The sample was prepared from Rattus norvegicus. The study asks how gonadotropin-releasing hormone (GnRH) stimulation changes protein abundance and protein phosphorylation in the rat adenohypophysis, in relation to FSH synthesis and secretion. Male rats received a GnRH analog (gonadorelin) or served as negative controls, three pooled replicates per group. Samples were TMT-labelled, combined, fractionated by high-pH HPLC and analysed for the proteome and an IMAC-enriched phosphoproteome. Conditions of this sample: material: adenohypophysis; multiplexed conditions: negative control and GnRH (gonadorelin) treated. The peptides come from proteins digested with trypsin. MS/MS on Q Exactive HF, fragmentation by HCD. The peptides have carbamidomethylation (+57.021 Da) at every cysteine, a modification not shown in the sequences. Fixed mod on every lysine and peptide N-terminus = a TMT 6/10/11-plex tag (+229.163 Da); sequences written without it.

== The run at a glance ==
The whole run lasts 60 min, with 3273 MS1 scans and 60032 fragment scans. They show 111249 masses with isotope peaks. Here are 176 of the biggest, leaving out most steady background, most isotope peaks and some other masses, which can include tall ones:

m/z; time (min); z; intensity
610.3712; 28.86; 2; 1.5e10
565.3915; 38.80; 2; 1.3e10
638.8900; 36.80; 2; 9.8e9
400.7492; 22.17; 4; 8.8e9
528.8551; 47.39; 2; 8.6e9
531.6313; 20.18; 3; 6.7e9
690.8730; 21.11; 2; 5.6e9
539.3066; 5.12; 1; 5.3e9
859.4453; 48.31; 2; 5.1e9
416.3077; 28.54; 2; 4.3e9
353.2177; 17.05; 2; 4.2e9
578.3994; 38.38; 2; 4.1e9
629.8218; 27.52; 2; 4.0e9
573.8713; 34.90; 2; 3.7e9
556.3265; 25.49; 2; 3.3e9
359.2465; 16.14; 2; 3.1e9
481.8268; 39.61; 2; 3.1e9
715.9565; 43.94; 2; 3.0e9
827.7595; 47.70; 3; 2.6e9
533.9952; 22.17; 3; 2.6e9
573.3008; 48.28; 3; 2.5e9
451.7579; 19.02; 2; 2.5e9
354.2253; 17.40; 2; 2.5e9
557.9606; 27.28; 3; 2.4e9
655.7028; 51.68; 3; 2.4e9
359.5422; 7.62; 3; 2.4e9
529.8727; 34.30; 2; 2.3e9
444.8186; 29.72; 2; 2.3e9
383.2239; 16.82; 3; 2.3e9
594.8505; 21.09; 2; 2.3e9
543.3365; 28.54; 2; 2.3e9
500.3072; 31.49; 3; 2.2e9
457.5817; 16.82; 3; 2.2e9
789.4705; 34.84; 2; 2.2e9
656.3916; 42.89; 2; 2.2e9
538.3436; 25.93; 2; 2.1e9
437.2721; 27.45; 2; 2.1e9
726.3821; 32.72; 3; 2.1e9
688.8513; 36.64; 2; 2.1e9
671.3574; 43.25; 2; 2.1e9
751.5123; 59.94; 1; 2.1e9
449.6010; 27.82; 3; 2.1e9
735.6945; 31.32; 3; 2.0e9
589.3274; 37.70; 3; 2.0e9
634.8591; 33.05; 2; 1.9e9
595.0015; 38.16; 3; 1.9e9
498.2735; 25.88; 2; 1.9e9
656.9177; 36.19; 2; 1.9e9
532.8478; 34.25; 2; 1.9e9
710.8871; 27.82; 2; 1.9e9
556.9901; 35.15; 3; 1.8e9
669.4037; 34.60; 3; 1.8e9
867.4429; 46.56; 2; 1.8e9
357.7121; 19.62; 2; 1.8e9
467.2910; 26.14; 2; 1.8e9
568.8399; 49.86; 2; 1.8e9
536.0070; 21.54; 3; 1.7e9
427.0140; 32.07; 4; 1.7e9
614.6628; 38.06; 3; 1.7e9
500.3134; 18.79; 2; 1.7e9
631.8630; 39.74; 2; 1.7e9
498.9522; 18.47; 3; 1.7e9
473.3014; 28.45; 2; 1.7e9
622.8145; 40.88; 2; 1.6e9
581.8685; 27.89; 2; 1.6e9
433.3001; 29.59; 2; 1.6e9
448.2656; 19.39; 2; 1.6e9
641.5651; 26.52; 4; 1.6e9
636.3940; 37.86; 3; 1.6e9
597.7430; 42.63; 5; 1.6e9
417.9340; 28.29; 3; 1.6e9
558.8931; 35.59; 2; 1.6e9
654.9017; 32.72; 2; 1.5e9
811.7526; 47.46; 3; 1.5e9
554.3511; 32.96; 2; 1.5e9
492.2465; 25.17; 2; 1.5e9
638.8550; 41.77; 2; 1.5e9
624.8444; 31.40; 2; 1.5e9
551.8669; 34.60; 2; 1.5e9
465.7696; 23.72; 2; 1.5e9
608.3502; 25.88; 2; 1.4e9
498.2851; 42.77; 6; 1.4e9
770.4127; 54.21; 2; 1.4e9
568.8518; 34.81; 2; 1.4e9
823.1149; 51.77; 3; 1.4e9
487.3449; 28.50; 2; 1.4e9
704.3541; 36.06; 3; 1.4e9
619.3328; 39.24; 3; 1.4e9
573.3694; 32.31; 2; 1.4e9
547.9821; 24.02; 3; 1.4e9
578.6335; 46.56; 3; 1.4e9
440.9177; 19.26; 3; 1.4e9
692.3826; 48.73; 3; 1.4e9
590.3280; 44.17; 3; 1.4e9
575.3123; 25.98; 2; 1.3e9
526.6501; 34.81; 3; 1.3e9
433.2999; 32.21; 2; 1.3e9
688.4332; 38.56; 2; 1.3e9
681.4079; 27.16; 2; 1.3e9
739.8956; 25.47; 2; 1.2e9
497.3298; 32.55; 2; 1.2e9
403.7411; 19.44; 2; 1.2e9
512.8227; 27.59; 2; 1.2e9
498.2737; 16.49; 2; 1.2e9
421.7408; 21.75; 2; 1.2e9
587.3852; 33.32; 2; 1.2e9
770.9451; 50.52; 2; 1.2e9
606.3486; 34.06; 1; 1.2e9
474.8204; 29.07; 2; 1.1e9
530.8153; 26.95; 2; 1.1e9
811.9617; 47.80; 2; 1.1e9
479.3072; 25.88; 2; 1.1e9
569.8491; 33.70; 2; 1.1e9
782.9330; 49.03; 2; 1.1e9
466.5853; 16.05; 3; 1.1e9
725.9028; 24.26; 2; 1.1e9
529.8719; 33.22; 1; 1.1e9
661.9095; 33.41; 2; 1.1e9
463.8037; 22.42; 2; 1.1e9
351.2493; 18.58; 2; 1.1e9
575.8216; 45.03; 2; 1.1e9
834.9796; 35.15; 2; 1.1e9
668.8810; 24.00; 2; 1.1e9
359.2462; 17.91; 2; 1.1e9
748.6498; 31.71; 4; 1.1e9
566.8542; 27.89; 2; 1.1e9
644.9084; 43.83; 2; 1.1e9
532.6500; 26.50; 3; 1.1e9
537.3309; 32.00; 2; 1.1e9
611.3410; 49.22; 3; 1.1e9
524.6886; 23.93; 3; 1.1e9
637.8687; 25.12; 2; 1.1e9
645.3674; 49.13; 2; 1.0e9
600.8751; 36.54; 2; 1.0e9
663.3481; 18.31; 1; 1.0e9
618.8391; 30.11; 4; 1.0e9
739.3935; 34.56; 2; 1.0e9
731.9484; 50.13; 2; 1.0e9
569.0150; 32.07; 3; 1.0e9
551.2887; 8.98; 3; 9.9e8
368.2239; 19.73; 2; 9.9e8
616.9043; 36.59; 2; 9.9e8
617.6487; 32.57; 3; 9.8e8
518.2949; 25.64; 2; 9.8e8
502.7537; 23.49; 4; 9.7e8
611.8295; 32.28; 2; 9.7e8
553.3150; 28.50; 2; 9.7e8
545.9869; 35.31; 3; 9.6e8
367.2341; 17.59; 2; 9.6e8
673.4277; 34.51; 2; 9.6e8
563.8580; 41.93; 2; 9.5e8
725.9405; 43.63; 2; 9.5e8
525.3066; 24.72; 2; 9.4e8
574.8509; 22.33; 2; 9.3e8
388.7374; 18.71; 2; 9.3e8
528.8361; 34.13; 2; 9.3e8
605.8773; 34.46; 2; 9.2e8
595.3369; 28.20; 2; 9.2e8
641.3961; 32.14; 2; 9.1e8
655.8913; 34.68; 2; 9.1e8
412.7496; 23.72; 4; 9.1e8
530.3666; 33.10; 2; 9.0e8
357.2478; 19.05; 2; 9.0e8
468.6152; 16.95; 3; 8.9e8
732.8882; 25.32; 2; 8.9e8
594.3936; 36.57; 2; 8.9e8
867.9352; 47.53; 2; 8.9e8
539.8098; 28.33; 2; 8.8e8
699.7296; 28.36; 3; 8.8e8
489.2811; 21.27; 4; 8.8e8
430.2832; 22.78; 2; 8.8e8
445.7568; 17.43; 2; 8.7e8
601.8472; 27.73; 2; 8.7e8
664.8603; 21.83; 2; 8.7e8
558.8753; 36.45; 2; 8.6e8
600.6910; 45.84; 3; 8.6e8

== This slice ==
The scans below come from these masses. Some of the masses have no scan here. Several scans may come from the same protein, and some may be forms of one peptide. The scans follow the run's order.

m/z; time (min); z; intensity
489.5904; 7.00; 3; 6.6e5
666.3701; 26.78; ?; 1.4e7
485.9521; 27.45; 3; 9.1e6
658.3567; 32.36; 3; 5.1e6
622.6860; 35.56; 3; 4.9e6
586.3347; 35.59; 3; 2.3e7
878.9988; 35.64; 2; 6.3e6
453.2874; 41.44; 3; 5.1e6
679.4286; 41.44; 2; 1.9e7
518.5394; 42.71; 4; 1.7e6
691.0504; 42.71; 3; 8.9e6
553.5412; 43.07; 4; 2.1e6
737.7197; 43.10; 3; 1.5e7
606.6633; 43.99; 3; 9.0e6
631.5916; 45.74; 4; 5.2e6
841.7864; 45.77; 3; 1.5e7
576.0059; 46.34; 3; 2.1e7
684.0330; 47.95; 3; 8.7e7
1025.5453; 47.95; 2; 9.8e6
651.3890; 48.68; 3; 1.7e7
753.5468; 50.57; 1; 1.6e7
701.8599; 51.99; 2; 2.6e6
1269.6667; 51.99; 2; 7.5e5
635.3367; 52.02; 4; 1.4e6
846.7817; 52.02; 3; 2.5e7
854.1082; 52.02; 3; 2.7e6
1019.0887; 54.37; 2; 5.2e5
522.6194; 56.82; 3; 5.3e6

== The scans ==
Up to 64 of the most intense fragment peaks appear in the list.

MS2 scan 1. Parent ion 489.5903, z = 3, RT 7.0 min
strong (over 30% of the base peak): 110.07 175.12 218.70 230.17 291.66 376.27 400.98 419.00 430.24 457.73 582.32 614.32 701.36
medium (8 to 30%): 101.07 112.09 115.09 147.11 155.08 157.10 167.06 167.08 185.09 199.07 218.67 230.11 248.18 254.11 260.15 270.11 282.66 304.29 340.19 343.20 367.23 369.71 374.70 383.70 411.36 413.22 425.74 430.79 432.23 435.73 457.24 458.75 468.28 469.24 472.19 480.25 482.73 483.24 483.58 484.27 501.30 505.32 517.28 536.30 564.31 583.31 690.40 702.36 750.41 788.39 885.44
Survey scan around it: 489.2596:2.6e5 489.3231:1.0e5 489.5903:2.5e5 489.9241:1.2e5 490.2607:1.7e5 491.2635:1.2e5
Peptide call: HTNPSSPSPGTR (prob. 0.99)
Source protein: Transforming growth factor, beta receptor associated protein 1 (Tgfbrap1, A0A0G2JV19)
Fragment assignments: 614.32 = y6, 582.32 = b3, 175.12 = y1, 291.66 = b3²⁺, 110.07 = immonium H, 701.36 = y7, 430.24 = y4, 230.17 = tag ion, 367.23 = b1, 483.58 = precursor-H2O³⁺, 374.70 = b5-H2O²⁺, 788.39 = y8, 282.66 = b3-H2O²⁺, 517.28 = y5, 885.44 = y9, 468.28 = b2, 112.09 = immonium R-NH3, 413.22 = y4-NH3, 340.19 = b4²⁺, 383.70 = b5²⁺, 564.31 = b3-H2O

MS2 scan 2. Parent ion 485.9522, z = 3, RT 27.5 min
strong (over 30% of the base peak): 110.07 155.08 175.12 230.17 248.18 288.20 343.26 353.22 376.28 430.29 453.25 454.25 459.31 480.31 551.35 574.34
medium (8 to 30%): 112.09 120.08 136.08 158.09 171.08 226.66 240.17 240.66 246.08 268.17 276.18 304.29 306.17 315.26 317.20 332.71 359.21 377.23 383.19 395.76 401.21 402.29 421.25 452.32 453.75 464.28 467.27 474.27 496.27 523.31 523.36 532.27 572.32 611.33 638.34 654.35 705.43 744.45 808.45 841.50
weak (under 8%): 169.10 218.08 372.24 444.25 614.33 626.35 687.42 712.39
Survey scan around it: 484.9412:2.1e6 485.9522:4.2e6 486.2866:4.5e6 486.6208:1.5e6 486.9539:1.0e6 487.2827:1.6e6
Peptide call: LHAPGLDM[+15.9949]K (prob. 0.99)
Source protein: AHNAK nucleoprotein (Ahnak, A0ABK0LFP9)
Fragment assignments: 551.35 = b3, 480.31 = b2, 110.07 = immonium H, 230.17 = tag ion, 376.28 = y1, 574.34 = y3-CH4SO, 353.22 = b5²⁺, 459.31 = y2-CH4SO, 453.25 = y6²⁺, 343.26 = b1, 155.08 = PG internal, 638.34 = y3, 240.66 = b2²⁺, 383.19 = PGLD internal, 744.45 = y5-CH4SO, 421.25 = y6-CH4SO²⁺, 268.17 = PGL internal, 705.43 = b5, 523.31 = y2, 276.18 = b3²⁺, 467.27 = b7²⁺, 315.26 = a1, 452.32 = a2, 808.45 = y5, 841.50 = y6-CH4SO, 687.42 = b5-H2O, 444.25 = y6-H2O²⁺, 169.10 = AP internal

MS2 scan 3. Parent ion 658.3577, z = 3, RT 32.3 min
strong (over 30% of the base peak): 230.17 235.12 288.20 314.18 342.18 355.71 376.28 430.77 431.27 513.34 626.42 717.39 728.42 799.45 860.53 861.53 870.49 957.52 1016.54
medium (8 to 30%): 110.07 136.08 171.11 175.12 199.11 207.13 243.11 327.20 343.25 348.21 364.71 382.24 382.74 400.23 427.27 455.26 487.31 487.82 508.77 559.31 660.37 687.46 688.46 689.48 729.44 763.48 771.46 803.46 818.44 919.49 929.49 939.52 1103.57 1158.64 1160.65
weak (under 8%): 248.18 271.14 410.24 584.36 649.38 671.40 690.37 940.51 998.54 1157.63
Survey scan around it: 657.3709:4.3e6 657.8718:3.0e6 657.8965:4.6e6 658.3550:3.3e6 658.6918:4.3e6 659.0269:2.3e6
Peptide call: LPSGSGAASPTTGSAVDIR (prob. 0.99)
Source protein: AHNAK nucleoprotein (Ahnak, A0ABK0LFP9)
Fragment assignments: 288.20 = y2, 1016.54 = y10, 728.42 = b6, 799.45 = b7, 957.52 = b9, 230.17 = tag ion, 870.49 = b8, 717.39 = y7, 818.44 = y8, 343.25 = b1, 919.49 = y9, 175.12 = y1, 508.77 = y10²⁺, 1103.57 = y11, 771.46 = a7, 660.37 = y6, 584.36 = b4, 998.54 = y10-H2O, 671.40 = b5

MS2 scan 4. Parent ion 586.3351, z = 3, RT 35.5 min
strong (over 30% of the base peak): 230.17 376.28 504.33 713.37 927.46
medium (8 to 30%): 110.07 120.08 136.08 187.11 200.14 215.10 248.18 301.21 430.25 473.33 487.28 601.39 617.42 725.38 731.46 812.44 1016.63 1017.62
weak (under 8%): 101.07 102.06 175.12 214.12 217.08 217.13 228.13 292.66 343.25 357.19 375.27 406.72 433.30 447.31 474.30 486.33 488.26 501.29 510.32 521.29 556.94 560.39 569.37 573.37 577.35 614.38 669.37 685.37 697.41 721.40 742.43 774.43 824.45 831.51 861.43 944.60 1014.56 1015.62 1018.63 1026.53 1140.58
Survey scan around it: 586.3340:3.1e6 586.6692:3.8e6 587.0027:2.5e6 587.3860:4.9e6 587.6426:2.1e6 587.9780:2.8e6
Peptide call: AEGPEVDVNLQK (prob. 0.99)
Source protein: AHNAK nucleoprotein (Ahnak, A0ABK0LFP9)
Fragment assignments: 376.28 = y1, 504.33 = y2, 713.37 = b5, 927.46 = b7, 230.17 = tag ion, 731.46 = y4, 617.42 = y3, 487.28 = b3, 215.10 = VD internal, 812.44 = b6, 301.21 = b1, 187.11 = VD-CO internal, 430.25 = b2, 200.14 = NL-CO internal, 1140.58 = b9, 1026.53 = b8, 685.37 = a5, 214.12 = VN internal, 102.06 = immonium E, 228.13 = NL internal, 101.07 = immonium Q

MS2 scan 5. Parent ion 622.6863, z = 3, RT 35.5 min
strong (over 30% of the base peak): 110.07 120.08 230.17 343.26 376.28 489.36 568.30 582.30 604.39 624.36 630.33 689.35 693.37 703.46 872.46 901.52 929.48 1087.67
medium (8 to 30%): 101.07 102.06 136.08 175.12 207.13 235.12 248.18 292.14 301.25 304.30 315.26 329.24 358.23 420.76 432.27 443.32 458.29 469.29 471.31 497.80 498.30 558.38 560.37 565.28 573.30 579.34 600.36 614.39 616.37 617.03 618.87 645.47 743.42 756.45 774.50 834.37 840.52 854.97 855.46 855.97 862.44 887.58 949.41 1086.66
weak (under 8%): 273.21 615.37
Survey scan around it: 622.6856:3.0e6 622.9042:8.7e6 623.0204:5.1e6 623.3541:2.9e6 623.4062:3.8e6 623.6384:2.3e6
Peptide call: VEGDLEGPHVDIK (prob. 0.99)
Source protein: AHNAK nucleoprotein (Ahnak, A0ABK0LFP9)
Fragment assignments: 230.17 = tag ion, 604.39 = y3, 376.28 = y1, 489.36 = y2, 929.48 = b7, 703.46 = y4, 630.33 = b4, 110.07 = immonium H, 872.46 = b6, 582.30 = b9²⁺, 689.35 = b11²⁺, 743.42 = b5, 497.80 = y7²⁺, 102.06 = immonium E, 301.25 = a1, 329.24 = b1, 840.52 = y5, 235.12 = PH internal, 207.13 = PH-CO internal, 618.87 = y9²⁺, 292.14 = GPH internal, 573.30 = b9-H2O²⁺, 469.29 = y6²⁺, 420.76 = y5²⁺, 458.29 = b2

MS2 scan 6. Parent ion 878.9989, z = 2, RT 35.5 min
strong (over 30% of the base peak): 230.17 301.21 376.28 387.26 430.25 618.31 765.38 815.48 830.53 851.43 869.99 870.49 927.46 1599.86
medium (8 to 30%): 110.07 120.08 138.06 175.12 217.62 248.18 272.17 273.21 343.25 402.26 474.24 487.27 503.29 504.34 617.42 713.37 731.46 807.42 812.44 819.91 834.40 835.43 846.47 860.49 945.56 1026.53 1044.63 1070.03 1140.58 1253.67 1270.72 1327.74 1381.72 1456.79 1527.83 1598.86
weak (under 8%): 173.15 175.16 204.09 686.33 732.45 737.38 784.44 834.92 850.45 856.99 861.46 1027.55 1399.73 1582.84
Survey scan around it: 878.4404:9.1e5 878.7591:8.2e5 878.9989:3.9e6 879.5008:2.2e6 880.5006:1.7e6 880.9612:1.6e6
Same neutral mass as scan 4, at another charge and at about the same time. The peaks in common include that scan's b6, b7, b8, b9, y1, y2, y3 and y4.
Peptide call: AEGPEVDVNLQK (prob. 0.99)
Source protein: AHNAK nucleoprotein (Ahnak, A0ABK0LFP9)
Fragment assignments: 230.17 = tag ion, 430.25 = b2, 376.28 = y1, 927.46 = b7, 870.49 = precursor-NH3²⁺, 830.53 = y5, 301.21 = b1, 869.99 = precursor-H2O²⁺, 1327.74 = y10, 487.27 = b3, 504.34 = y2, 945.56 = y6, 713.37 = b5, 1270.72 = y9, 731.46 = y4, 812.44 = b6, 1456.79 = y11, 1381.72 = b11, 1140.58 = b9, 1044.63 = y7, 1253.67 = b10, 273.21 = a1, 617.42 = y3, 1026.53 = b8, 402.26 = a2, 784.44 = a6

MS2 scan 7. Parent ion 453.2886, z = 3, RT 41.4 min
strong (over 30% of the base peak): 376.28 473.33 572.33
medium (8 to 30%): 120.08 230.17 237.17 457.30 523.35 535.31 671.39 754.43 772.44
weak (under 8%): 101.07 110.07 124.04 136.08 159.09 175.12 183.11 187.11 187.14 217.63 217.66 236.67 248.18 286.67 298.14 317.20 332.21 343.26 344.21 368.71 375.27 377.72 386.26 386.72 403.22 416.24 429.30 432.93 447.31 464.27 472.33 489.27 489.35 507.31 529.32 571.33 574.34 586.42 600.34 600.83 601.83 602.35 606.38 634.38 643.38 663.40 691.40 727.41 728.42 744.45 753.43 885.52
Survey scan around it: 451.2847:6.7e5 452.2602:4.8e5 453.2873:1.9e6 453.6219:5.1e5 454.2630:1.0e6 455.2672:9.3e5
Peptide call: GGIDVTLPK (prob. 0.99)
Source protein: AHNAK nucleoprotein (Ahnak, A0ABK0LFP9)
Fragment assignments: 473.33 = y2, 572.33 = b4, 376.28 = y1, 754.43 = b6-H2O, 237.17 = y2²⁺, 772.44 = b6, 671.39 = b5, 230.17 = tag ion, 457.30 = b3, 586.42 = y3, 744.45 = a6, 344.21 = b2, 429.30 = a3, 885.52 = b7

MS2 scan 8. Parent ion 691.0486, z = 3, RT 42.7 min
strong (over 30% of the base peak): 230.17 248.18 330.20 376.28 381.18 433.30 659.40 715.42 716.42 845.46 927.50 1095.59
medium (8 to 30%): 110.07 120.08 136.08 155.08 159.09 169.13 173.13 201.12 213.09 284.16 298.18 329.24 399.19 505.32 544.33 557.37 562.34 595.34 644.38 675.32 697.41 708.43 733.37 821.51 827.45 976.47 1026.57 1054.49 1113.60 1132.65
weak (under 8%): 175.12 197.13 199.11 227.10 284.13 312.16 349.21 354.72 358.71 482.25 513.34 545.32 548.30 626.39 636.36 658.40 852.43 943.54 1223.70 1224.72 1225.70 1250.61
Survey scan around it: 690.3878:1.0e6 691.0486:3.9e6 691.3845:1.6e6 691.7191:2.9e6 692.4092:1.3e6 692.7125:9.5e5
Peptide call: VEVSAPDVSIEGPEGK (prob. 0.99)
Source protein: AHNAK nucleoprotein (Ahnak, A0ABK0LFP9)
Fragment assignments: 716.42 = y5, 715.42 = b5, 659.40 = y4, 433.30 = y2, 927.50 = b7, 845.46 = y6, 376.28 = y1, 1095.59 = b9-H2O, 330.20 = y4²⁺, 230.17 = tag ion, 213.09 = PD internal, 562.34 = y3, 644.38 = b4, 1113.60 = b9, 697.41 = b5-H2O, 1026.57 = b8, 827.45 = y6-H2O, 329.24 = b1, 173.13 = SI-CO internal, 155.08 = GP internal, 201.12 = SI internal, 399.19 = PDVS internal, 544.33 = y3-H2O, 358.71 = y5²⁺, 227.10 = PE internal, 312.16 = PDV internal, 199.11 = PE-CO internal, 284.13 = APD internal, 545.32 = y3-NH3

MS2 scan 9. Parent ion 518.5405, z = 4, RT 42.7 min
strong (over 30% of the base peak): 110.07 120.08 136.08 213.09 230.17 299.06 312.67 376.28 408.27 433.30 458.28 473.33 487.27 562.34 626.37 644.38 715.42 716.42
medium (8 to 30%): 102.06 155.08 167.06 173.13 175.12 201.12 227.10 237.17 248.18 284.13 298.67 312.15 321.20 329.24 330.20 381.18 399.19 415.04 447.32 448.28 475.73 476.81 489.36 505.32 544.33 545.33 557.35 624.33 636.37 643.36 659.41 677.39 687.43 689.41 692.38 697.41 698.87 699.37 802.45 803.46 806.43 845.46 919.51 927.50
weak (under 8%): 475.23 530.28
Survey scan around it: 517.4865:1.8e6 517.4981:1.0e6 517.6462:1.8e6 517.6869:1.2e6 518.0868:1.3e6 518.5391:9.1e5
The same neutral mass as scan 8, in a different charge state and at about the same time. The peaks in common include that scan's b5, b7, y1, y2, y3, y4²⁺, y5 and y6.
Peptide call: VEVSAPDVSIEGPEGK (prob. 0.99)
Source protein: AHNAK nucleoprotein (Ahnak, A0ABK0LFP9)
Fragment assignments: 376.28 = y1, 433.30 = y2, 230.17 = tag ion, 644.38 = b4, 626.37 = b4-H2O, 716.42 = y5, 715.42 = b5, 562.34 = y3, 458.28 = b2, 330.20 = y4²⁺, 544.33 = y3-H2O, 557.35 = b3, 312.15 = PDV internal, 102.06 = immonium E, 845.46 = y6, 697.41 = b5-H2O, 687.43 = a5, 399.19 = PDVS internal, 927.50 = b7, 321.20 = y4-H2O²⁺, 284.13 = APD internal, 329.24 = b1

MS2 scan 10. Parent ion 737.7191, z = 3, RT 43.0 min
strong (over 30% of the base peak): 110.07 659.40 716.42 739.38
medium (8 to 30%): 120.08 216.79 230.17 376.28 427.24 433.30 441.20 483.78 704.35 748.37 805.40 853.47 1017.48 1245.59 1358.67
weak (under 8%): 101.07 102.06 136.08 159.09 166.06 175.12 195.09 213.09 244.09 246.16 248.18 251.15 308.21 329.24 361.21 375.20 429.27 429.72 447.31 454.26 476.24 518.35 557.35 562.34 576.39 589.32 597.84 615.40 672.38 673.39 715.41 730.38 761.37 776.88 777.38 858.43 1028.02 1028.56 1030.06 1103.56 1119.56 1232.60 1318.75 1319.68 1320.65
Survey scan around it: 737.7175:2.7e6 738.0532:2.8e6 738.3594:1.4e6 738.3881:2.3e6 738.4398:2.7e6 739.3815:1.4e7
Peptide call: MDIDTPDIDIHGPEGK (prob. 0.99)
Source protein: AHNAK nucleoprotein (Ahnak, A0ABK0LFP9)
Fragment assignments: 716.42 = y5, 110.07 = immonium H, 659.40 = y4, 427.24 = y6²⁺, 1245.59 = b9, 805.40 = b5, 704.35 = b4, 230.17 = tag ion, 376.28 = y1, 1358.67 = b10, 1017.48 = b7, 853.47 = y6, 441.20 = PDID internal, 433.30 = y2, 483.78 = y7²⁺, 748.37 = b11²⁺, 251.15 = IH internal, 777.38 = b12²⁺ iso1, 195.09 = HG internal, 476.24 = b2, 776.88 = b12²⁺, 213.09 = PD internal, 597.84 = y9²⁺, 589.32 = b3, 562.34 = y3, 361.21 = b1, 102.06 = immonium E

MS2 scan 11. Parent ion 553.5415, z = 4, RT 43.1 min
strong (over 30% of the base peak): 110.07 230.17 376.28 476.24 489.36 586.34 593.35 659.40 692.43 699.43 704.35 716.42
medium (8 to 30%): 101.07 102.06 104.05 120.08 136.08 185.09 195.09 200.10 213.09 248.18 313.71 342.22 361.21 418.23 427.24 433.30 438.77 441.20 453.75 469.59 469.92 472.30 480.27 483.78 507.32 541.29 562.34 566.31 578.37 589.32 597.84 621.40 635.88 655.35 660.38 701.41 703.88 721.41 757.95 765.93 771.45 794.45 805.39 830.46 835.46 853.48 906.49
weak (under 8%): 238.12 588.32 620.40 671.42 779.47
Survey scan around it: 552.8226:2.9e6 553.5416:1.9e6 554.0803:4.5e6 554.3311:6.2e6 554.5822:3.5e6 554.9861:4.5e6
Same neutral mass as scan 10, at another charge and at about the same time. Recurring here: that scan's y2, y3, y4, y5, y6, y6²⁺, y7²⁺ and y9²⁺.
Peptide call: MDIDTPDIDIHGPEGK (prob. 0.99)
Source protein: AHNAK nucleoprotein (Ahnak, A0ABK0LFP9)
Fragment assignments: 376.28 = y1, 704.35 = b4, 110.07 = immonium H, 716.42 = y5, 230.17 = tag ion, 476.24 = b2, 659.40 = y4, 104.05 = immonium M, 589.32 = b3, 427.24 = y6²⁺, 655.35 = y10²⁺, 441.20 = PDID internal, 433.30 = y2, 835.46 = y6-H2O, 703.88 = y11²⁺, 213.09 = PD internal, 853.48 = y6, 195.09 = HG internal, 805.39 = b5, 418.23 = y6-H2O²⁺, 541.29 = y8²⁺, 597.84 = y9²⁺, 361.21 = b1, 483.78 = y7²⁺, 185.09 = PD-CO internal, 102.06 = immonium E, 469.92 = y11³⁺ iso1, 562.34 = y3, 469.59 = y11³⁺

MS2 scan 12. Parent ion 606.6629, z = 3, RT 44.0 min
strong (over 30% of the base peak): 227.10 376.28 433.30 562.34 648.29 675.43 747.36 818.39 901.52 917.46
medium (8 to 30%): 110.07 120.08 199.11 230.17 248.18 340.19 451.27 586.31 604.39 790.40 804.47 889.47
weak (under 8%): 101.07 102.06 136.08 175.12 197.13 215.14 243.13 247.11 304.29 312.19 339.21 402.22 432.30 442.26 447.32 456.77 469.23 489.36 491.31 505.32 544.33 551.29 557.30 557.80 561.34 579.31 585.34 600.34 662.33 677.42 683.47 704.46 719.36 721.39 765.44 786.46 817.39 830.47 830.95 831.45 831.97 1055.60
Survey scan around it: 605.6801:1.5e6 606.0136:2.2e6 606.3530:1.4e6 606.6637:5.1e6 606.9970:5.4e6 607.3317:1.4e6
Peptide call: GDMDVAVPEIEGK (prob. 0.99)
Source protein: AHNAK nucleoprotein (Ahnak, A0ABK0LFP9)
Fragment assignments: 818.39 = b6, 227.10 = PE internal, 433.30 = y2, 562.34 = y3, 648.29 = b4, 901.52 = y6, 747.36 = b5, 675.43 = y4, 917.46 = b7, 376.28 = y1, 230.17 = tag ion, 199.11 = PE-CO internal, 451.27 = y6²⁺, 340.19 = PEI internal, 804.47 = y5, 889.47 = a7, 790.40 = a6, 402.22 = b2, 469.23 = PEIE internal, 243.13 = EI internal, 442.26 = y6-H2O²⁺, 102.06 = immonium E, 215.14 = EI-CO internal, 197.13 = VP internal, 719.36 = a5, 544.33 = y3-H2O, 786.46 = y5-H2O

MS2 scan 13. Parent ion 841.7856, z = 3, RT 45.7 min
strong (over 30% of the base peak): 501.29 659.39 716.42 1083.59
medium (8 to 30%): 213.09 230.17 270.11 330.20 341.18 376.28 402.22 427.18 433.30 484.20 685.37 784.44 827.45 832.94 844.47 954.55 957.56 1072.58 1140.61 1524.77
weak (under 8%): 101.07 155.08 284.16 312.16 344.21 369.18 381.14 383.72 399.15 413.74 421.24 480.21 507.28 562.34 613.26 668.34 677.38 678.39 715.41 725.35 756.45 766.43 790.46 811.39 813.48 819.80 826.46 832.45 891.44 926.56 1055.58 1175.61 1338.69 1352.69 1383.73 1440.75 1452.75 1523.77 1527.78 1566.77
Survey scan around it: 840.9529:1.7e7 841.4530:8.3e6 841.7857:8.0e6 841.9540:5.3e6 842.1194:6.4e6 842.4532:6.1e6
Peptide call: GDVPSVGLEGPDVDLQGPEGK (prob. 0.99)
Source protein: AHNAK nucleoprotein (Ahnak, A0ABK0LFP9)
Fragment assignments: 716.42 = y5, 659.39 = y4, 1083.59 = b9, 501.29 = b3, 433.30 = y2, 954.55 = b8, 784.44 = b6, 1140.61 = b10, 1072.58 = y8, 230.17 = tag ion, 827.45 = y6-NH3, 844.47 = y6, 685.37 = b5, 427.18 = PDVD internal, 376.28 = y1, 832.94 = y14-H2O²⁺, 402.22 = b2, 270.11 = GPD internal, 330.20 = y4²⁺, 957.56 = y7, 213.09 = PD internal, 341.18 = PSVG internal, 756.45 = a6, 562.34 = y3, 312.16 = DVP internal, 1566.77 = b14, 826.46 = y6-H2O, 766.43 = b6-H2O, 155.08 = GP internal, 101.07 = immonium Q, 1352.69 = b12, 369.18 = GPDV internal, 413.74 = y6-H2O²⁺, 399.15 = EGPD internal, 1440.75 = y12, 1383.73 = y11, 284.16 = VPS internal

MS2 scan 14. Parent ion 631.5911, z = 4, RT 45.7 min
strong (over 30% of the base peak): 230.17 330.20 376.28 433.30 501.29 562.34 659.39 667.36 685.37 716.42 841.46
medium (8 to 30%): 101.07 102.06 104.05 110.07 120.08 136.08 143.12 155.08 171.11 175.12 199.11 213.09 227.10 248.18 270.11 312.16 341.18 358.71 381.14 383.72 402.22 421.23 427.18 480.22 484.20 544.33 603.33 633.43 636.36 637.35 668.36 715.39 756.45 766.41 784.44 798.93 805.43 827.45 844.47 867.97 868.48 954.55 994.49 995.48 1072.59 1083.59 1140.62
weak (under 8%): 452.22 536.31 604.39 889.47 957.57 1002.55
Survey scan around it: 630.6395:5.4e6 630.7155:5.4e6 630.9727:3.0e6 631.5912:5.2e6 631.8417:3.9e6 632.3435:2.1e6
Same neutral mass as scan 13, at another charge and at about the same time. Recurring here: scan 13's y1, y2, y3, y4, y4²⁺, y5, y6 and y8.
Peptide call: GDVPSVGLEGPDVDLQGPEGK (prob. 0.99)
Source protein: AHNAK nucleoprotein (Ahnak, A0ABK0LFP9)
Fragment assignments: 716.42 = y5, 841.46 = b7, 433.30 = y2, 501.29 = b3, 659.39 = y4, 685.37 = b5, 376.28 = y1, 330.20 = y4²⁺, 667.36 = b5-H2O, 230.17 = tag ion, 562.34 = y3, 402.22 = b2, 427.18 = PDVD internal, 784.44 = b6, 844.47 = y6, 155.08 = GP internal, 827.45 = y6-NH3, 1083.59 = b9, 954.55 = b8, 270.11 = GPD internal, 213.09 = PD internal, 544.33 = y3-H2O, 341.18 = PSVG internal, 102.06 = immonium E, 1072.59 = y8, 358.71 = y5²⁺, 756.45 = a6, 143.12 = GL-CO internal, 101.07 = immonium Q, 171.11 = GL internal, 312.16 = DVP internal, 227.10 = PE internal, 199.11 = PE-CO internal

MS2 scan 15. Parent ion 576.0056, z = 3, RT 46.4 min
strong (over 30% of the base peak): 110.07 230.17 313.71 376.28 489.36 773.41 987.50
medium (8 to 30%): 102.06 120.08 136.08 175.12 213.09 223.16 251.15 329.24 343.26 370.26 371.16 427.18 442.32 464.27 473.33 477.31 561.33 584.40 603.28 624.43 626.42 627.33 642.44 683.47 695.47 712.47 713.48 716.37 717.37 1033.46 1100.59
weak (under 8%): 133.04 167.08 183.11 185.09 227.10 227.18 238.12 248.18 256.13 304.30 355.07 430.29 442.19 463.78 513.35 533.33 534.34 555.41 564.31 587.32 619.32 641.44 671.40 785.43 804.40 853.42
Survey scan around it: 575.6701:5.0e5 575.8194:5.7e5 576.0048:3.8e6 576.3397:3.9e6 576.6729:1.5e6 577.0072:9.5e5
Peptide call: ISMPDVDLHIK (prob. 0.50) / ISMPDVDLHLK (prob. 0.50)
These differ only by I and L, which have the same mass.
Source protein: AHNAK nucleoprotein (Ahnak, A0ABK0LFP9)
Fragment assignments for the first candidate: 376.28 = y1, 489.36 = y2, 110.07 = immonium H, 987.50 = b7, 230.17 = tag ion, 313.71 = y3²⁺, 773.41 = b5, 561.33 = b3, 626.42 = y3, 1100.59 = b8, 251.15 = LH internal, 370.26 = y4²⁺, 427.18 = PDVD internal, 213.09 = PD internal, 223.16 = LH-CO internal, 343.26 = b1, 477.31 = y6²⁺, 430.29 = b2, 185.09 = PD-CO internal, 619.32 = b9²⁺, 533.33 = a3

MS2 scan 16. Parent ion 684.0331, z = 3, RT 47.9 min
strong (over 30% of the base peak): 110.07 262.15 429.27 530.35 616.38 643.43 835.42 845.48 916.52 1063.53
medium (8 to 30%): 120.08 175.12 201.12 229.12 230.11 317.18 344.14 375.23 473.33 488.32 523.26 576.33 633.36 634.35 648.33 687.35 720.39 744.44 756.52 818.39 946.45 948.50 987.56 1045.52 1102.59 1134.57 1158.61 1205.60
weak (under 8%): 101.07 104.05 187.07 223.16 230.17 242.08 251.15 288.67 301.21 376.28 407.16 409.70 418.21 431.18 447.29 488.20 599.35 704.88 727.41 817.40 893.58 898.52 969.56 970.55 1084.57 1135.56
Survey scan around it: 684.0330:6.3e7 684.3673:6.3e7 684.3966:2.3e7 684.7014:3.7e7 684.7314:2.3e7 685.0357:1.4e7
Peptide call: AQFGSDLDAATQQLLSR (prob. 0.99)
Source protein: ATP synthase F(1) complex subunit alpha, mitochondrial (Atp5f1a, P15999)
Fragment assignments: 835.42 = b6, 845.48 = y7, 429.27 = b2, 916.52 = y8, 1063.53 = b8, 262.15 = y2, 616.38 = y5, 744.44 = y6, 375.23 = y3, 576.33 = b3, 633.36 = b4, 1102.59 = y10, 488.32 = y4, 987.56 = y9, 1045.52 = b8-H2O, 720.39 = b5, 175.12 = y1, 120.08 = immonium F, 229.12 = DL internal, 1134.57 = b9, 948.50 = b7, 230.11 = TQ internal, 1205.60 = b10, 344.14 = DLD internal, 818.39 = b6-NH3, 201.12 = LS internal, 230.17 = tag ion, 301.21 = b1, 898.52 = y8-H2O, 727.41 = y6-NH3, 101.07 = immonium Q, 1084.57 = y10-H2O, 969.56 = y9-H2O, 407.16 = FGSD internal, 187.07 = DA internal, 599.35 = y5-NH3, 431.18 = SDLD internal

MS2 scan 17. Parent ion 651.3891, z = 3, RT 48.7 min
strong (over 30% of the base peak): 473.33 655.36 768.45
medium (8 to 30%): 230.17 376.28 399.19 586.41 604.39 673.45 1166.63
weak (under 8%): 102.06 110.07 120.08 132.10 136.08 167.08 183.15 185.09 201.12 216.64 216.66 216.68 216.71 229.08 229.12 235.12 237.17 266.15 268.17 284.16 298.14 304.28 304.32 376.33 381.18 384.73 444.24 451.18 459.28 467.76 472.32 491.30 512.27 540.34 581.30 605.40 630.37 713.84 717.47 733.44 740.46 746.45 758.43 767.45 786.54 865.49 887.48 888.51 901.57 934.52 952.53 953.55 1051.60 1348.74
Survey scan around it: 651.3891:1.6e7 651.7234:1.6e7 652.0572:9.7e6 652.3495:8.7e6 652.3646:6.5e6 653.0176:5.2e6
Peptide call: GPGVDLPSVDLSLPK (prob. 0.99)
Source protein: AHNAK nucleoprotein (Ahnak, A0ABK0LFP9)
Fragment assignments: 473.33 = y2, 768.45 = b6, 655.36 = b5, 399.19 = PSVD internal, 376.28 = y1, 230.17 = tag ion, 673.45 = y4, 1166.63 = b10, 586.41 = y3, 934.52 = b8-H2O, 952.53 = b8, 167.08 = PS-H2O internal, 185.09 = PS internal, 266.15 = PSV-H2O internal, 1348.74 = b12-H2O, 237.17 = y2²⁺, 540.34 = b4, 201.12 = LS internal, 786.54 = y5, 901.57 = y6, 229.12 = DL internal, 284.16 = PSV internal, 1051.60 = b9, 865.49 = b7, 512.27 = PSVDL internal

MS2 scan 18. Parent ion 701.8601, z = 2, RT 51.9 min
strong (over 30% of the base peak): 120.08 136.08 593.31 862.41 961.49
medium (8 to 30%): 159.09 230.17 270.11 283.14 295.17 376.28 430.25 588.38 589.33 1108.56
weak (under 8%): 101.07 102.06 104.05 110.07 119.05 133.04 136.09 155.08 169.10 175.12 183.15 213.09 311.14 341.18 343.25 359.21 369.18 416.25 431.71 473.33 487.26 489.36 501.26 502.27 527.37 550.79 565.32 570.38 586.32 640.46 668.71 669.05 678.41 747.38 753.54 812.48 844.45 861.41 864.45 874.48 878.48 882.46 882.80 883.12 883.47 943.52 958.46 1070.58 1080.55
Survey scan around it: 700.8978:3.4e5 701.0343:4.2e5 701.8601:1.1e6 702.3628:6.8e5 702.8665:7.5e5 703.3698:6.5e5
Peptide call: EAYPGDVFYL (prob. 0.99)
Source protein: ATP synthase F(1) complex subunit alpha, mitochondrial (Atp5f1a, P15999)
Fragment assignments: 136.08 = immonium Y, 862.41 = b6, 120.08 = immonium F, 593.31 = b3, 961.49 = b7, 295.17 = y2, 270.11 = PGD internal, 1108.56 = b8, 230.17 = tag ion, 283.14 = FY-CO internal, 430.25 = b2, 565.32 = a3, 359.21 = b1, 311.14 = FY internal, 369.18 = PGDV internal, 102.06 = immonium E, 747.38 = b5, 1080.55 = a8, 155.08 = PG internal

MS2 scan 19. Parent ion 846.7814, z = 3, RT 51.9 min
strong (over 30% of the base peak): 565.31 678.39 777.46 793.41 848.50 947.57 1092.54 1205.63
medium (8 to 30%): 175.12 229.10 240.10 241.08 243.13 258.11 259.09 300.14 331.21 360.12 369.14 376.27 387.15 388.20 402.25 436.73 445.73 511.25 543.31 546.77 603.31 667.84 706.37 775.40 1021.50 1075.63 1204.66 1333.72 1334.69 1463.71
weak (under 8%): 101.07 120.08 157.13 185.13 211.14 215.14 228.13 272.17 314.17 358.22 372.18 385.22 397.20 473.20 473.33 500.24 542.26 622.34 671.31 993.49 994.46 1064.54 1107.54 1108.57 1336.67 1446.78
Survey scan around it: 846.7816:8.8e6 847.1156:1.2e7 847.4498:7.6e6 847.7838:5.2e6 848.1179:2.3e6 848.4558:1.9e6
Peptide call: QGQYSPMAIEEQVAVIYAGVR (prob. 0.99)
Source protein: ATP synthase F(1) complex subunit alpha, mitochondrial (Atp5f1a, P15999)
Fragment assignments: 848.50 = y8, 793.41 = b5, 1092.54 = b8, 777.46 = y7, 678.39 = y6, 565.31 = y5, 947.57 = y9, 1021.50 = b7, 706.37 = b4, 1204.66 = y11, 1075.63 = y10, 300.14 = PMA internal, 775.40 = b5-H2O, 1333.72 = y12, 175.12 = y1, 402.25 = y4, 543.31 = b3, 241.08 = EE-H2O internal, 331.21 = y3, 387.15 = EEQ internal, 369.14 = EEQ-H2O internal, 243.13 = IE internal, 258.11 = EQ internal, 229.10 = PM internal, 240.10 = EQ-H2O internal, 259.09 = EE internal, 1463.71 = b11, 101.07 = immonium Q, 542.26 = PMAIE internal, 157.13 = AI-CO internal, 185.13 = AI internal, 1064.54 = a8, 385.22 = y4-NH3, 372.18 = IEE internal, 228.13 = QV internal, 500.24 = IEEQ internal, 215.14 = IE-CO internal, 671.31 = PMAIEE internal

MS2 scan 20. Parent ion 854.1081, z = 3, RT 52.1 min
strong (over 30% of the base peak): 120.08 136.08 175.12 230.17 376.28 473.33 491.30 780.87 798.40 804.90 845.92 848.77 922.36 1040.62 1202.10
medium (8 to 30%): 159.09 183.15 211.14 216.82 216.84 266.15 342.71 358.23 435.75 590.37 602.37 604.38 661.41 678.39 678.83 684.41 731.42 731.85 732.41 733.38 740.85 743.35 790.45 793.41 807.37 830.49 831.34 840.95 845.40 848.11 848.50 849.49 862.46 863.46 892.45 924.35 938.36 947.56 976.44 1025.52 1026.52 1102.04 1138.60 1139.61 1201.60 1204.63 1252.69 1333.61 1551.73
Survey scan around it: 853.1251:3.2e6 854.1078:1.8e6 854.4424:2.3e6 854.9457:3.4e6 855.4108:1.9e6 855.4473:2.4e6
Peptide call: QGQYSPMAIEEQVAVIYAGVR and a sodium ion in place of a proton (+21.982 Da), position not fixed by the fragments (prob. 0.40) / another sequence or form (prob. 0.60)
Source protein: ATP synthase F(1) complex subunit alpha, mitochondrial (Atp5f1a, P15999), if the peptide is right
Fragment assignments: 230.17 = tag ion, 136.08 = immonium Y, 175.12 = y1, 848.50 = y8, 793.41 = b5, 1102.04 = y20²⁺, 848.11 = precursor-H2O³⁺, 678.39 = y6, 947.56 = y9, 358.23 = b1

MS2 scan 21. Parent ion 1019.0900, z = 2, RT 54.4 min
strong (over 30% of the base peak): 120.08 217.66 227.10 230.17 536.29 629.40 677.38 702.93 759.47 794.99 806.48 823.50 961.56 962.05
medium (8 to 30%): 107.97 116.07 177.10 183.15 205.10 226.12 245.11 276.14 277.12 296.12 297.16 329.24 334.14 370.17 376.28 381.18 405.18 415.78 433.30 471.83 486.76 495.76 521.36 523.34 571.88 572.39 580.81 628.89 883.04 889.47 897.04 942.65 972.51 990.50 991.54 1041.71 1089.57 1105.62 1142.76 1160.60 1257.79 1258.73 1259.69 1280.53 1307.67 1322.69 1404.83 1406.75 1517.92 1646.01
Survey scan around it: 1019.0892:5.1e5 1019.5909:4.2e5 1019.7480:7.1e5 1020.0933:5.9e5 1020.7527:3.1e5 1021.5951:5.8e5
Peptide call: LKEIVTN[+0.9840]FLAGFEP (prob. 0.99)
Source protein: ATP synthase F(1) complex subunit alpha, mitochondrial (Atp5f1a, P15999)
Fragment assignments: 629.40 = b7²⁺, 823.50 = b11²⁺, 759.47 = b9²⁺, 227.10 = y2-H2O, 702.93 = b8²⁺, 794.99 = b10²⁺, 120.08 = immonium F, 230.17 = tag ion, 961.56 = b13²⁺, 1257.79 = b7, 1041.71 = b5, 116.07 = y1, 897.04 = b12²⁺, 942.65 = b4, 1142.76 = b6, 1517.92 = b9, 205.10 = GF internal, 334.14 = GFE internal, 177.10 = GF-CO internal, 276.14 = AGF internal, 405.18 = AGFE internal, 1646.01 = b11, 245.11 = y2

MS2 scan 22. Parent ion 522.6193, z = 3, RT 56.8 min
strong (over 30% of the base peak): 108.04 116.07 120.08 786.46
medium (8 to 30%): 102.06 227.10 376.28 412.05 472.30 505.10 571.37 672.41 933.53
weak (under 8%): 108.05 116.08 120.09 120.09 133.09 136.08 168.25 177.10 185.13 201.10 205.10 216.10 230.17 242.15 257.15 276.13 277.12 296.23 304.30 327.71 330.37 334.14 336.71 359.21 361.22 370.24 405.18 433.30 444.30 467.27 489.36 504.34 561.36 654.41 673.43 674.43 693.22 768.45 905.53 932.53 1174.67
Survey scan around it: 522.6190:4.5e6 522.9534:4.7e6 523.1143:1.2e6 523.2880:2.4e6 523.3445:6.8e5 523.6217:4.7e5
Against scan 21, this peptide measures about 471.33 Da lighter. Recurring here: scan 21's y1. Moved by the same mass: that scan's b7 to 786.46 (b5 here), b11 to 1174.67 (b9 here).
Peptide call: EIVTNFLAGFEP (prob. 0.99)
Source protein: ATP synthase F(1) complex subunit alpha, mitochondrial (Atp5f1a, P15999)
Fragment assignments: 120.08 = immonium F, 116.07 = y1, 786.46 = b5, 933.53 = b6, 571.37 = b3, 472.30 = b2, 227.10 = y2-H2O, 672.41 = b4, 102.06 = immonium E, 177.10 = GF-CO internal, 230.17 = tag ion, 654.41 = b4-H2O, 205.10 = GF internal, 277.12 = FE internal, 359.21 = b1, 276.13 = AGF internal, 216.10 = TN internal, 905.53 = a6, 334.14 = GFE internal, 768.45 = b5-H2O, 405.18 = AGFE internal, 1174.67 = b9, 242.15 = LAG internal, 185.13 = LA internal, 444.30 = a2

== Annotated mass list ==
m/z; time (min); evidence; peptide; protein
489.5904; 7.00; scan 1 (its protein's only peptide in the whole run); HTNPSSPSPGTR; Tgfbrap1 (rests on one peptide)
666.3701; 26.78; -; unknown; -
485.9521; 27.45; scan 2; LHAPGLDM[+15.9949]K; Ahnak
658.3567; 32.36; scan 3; LPSGSGAASPTTGSAVDIR; Ahnak
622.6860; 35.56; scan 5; VEGDLEGPHVDIK; Ahnak
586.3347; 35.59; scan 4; AEGPEVDVNLQK; Ahnak
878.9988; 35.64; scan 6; AEGPEVDVNLQK; Ahnak
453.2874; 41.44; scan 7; GGIDVTLPK; Ahnak
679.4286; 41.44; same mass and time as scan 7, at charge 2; GGIDVTLPK; Ahnak
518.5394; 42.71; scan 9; VEVSAPDVSIEGPEGK; Ahnak
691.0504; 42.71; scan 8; VEVSAPDVSIEGPEGK; Ahnak
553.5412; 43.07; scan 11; MDIDTPDIDIHGPEGK; Ahnak
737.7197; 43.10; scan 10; MDIDTPDIDIHGPEGK; Ahnak
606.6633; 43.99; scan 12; GDMDVAVPEIEGK; Ahnak
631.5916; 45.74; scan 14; GDVPSVGLEGPDVDLQGPEGK; Ahnak
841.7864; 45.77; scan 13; GDVPSVGLEGPDVDLQGPEGK; Ahnak
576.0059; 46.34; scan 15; ISMPDVDLHIK (I or L uncertain); Ahnak
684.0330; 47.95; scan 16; AQFGSDLDAATQQLLSR; Atp5f1a
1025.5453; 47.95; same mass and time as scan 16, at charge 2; AQFGSDLDAATQQLLSR; Atp5f1a
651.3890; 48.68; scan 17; GPGVDLPSVDLSLPK; Ahnak
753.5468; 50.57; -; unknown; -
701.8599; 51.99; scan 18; EAYPGDVFYL; Atp5f1a
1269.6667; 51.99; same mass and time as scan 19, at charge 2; QGQYSPMAIEEQVAVIYAGVR; Atp5f1a
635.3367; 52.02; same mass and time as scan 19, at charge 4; QGQYSPMAIEEQVAVIYAGVR; Atp5f1a
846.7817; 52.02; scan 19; QGQYSPMAIEEQVAVIYAGVR; Atp5f1a
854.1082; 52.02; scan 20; QGQYSPMAIEEQVAVIYAGVR with a sodium ion in place of a proton (+21.982 Da) (unlocalised) (only a guess); Atp5f1a, if the peptide is right
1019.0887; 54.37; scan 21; LKEIVTN[+0.9840]FLAGFEP; Atp5f1a
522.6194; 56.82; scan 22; EIVTNFLAGFEP; Atp5f1a

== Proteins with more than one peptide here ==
- Scans 2, 3, 4, 5, 6, 7, 8, 9, 10, 11, 12, 13, 14, 15 and 17: 11 peptides of AHNAK nucleoprotein (Ahnak, A0ABK0LFP9). These scans cover residues 244-262, 622-630, 729-739, 815-830, 1234-1246, 1674-1685, 3131-3143, 4288-4303, 5012-5032, 5084-5098 and 5126-5134 of its 5678 residues.
- Scans 16, 18, 19, 21 and 22: 5 peptides of ATP synthase F(1) complex subunit alpha, mitochondrial (Atp5f1a, P15999). These scans cover residues 335-344, 447-463, 473-493 and 540-553 of its 553 residues. Scan 20 may belong here too.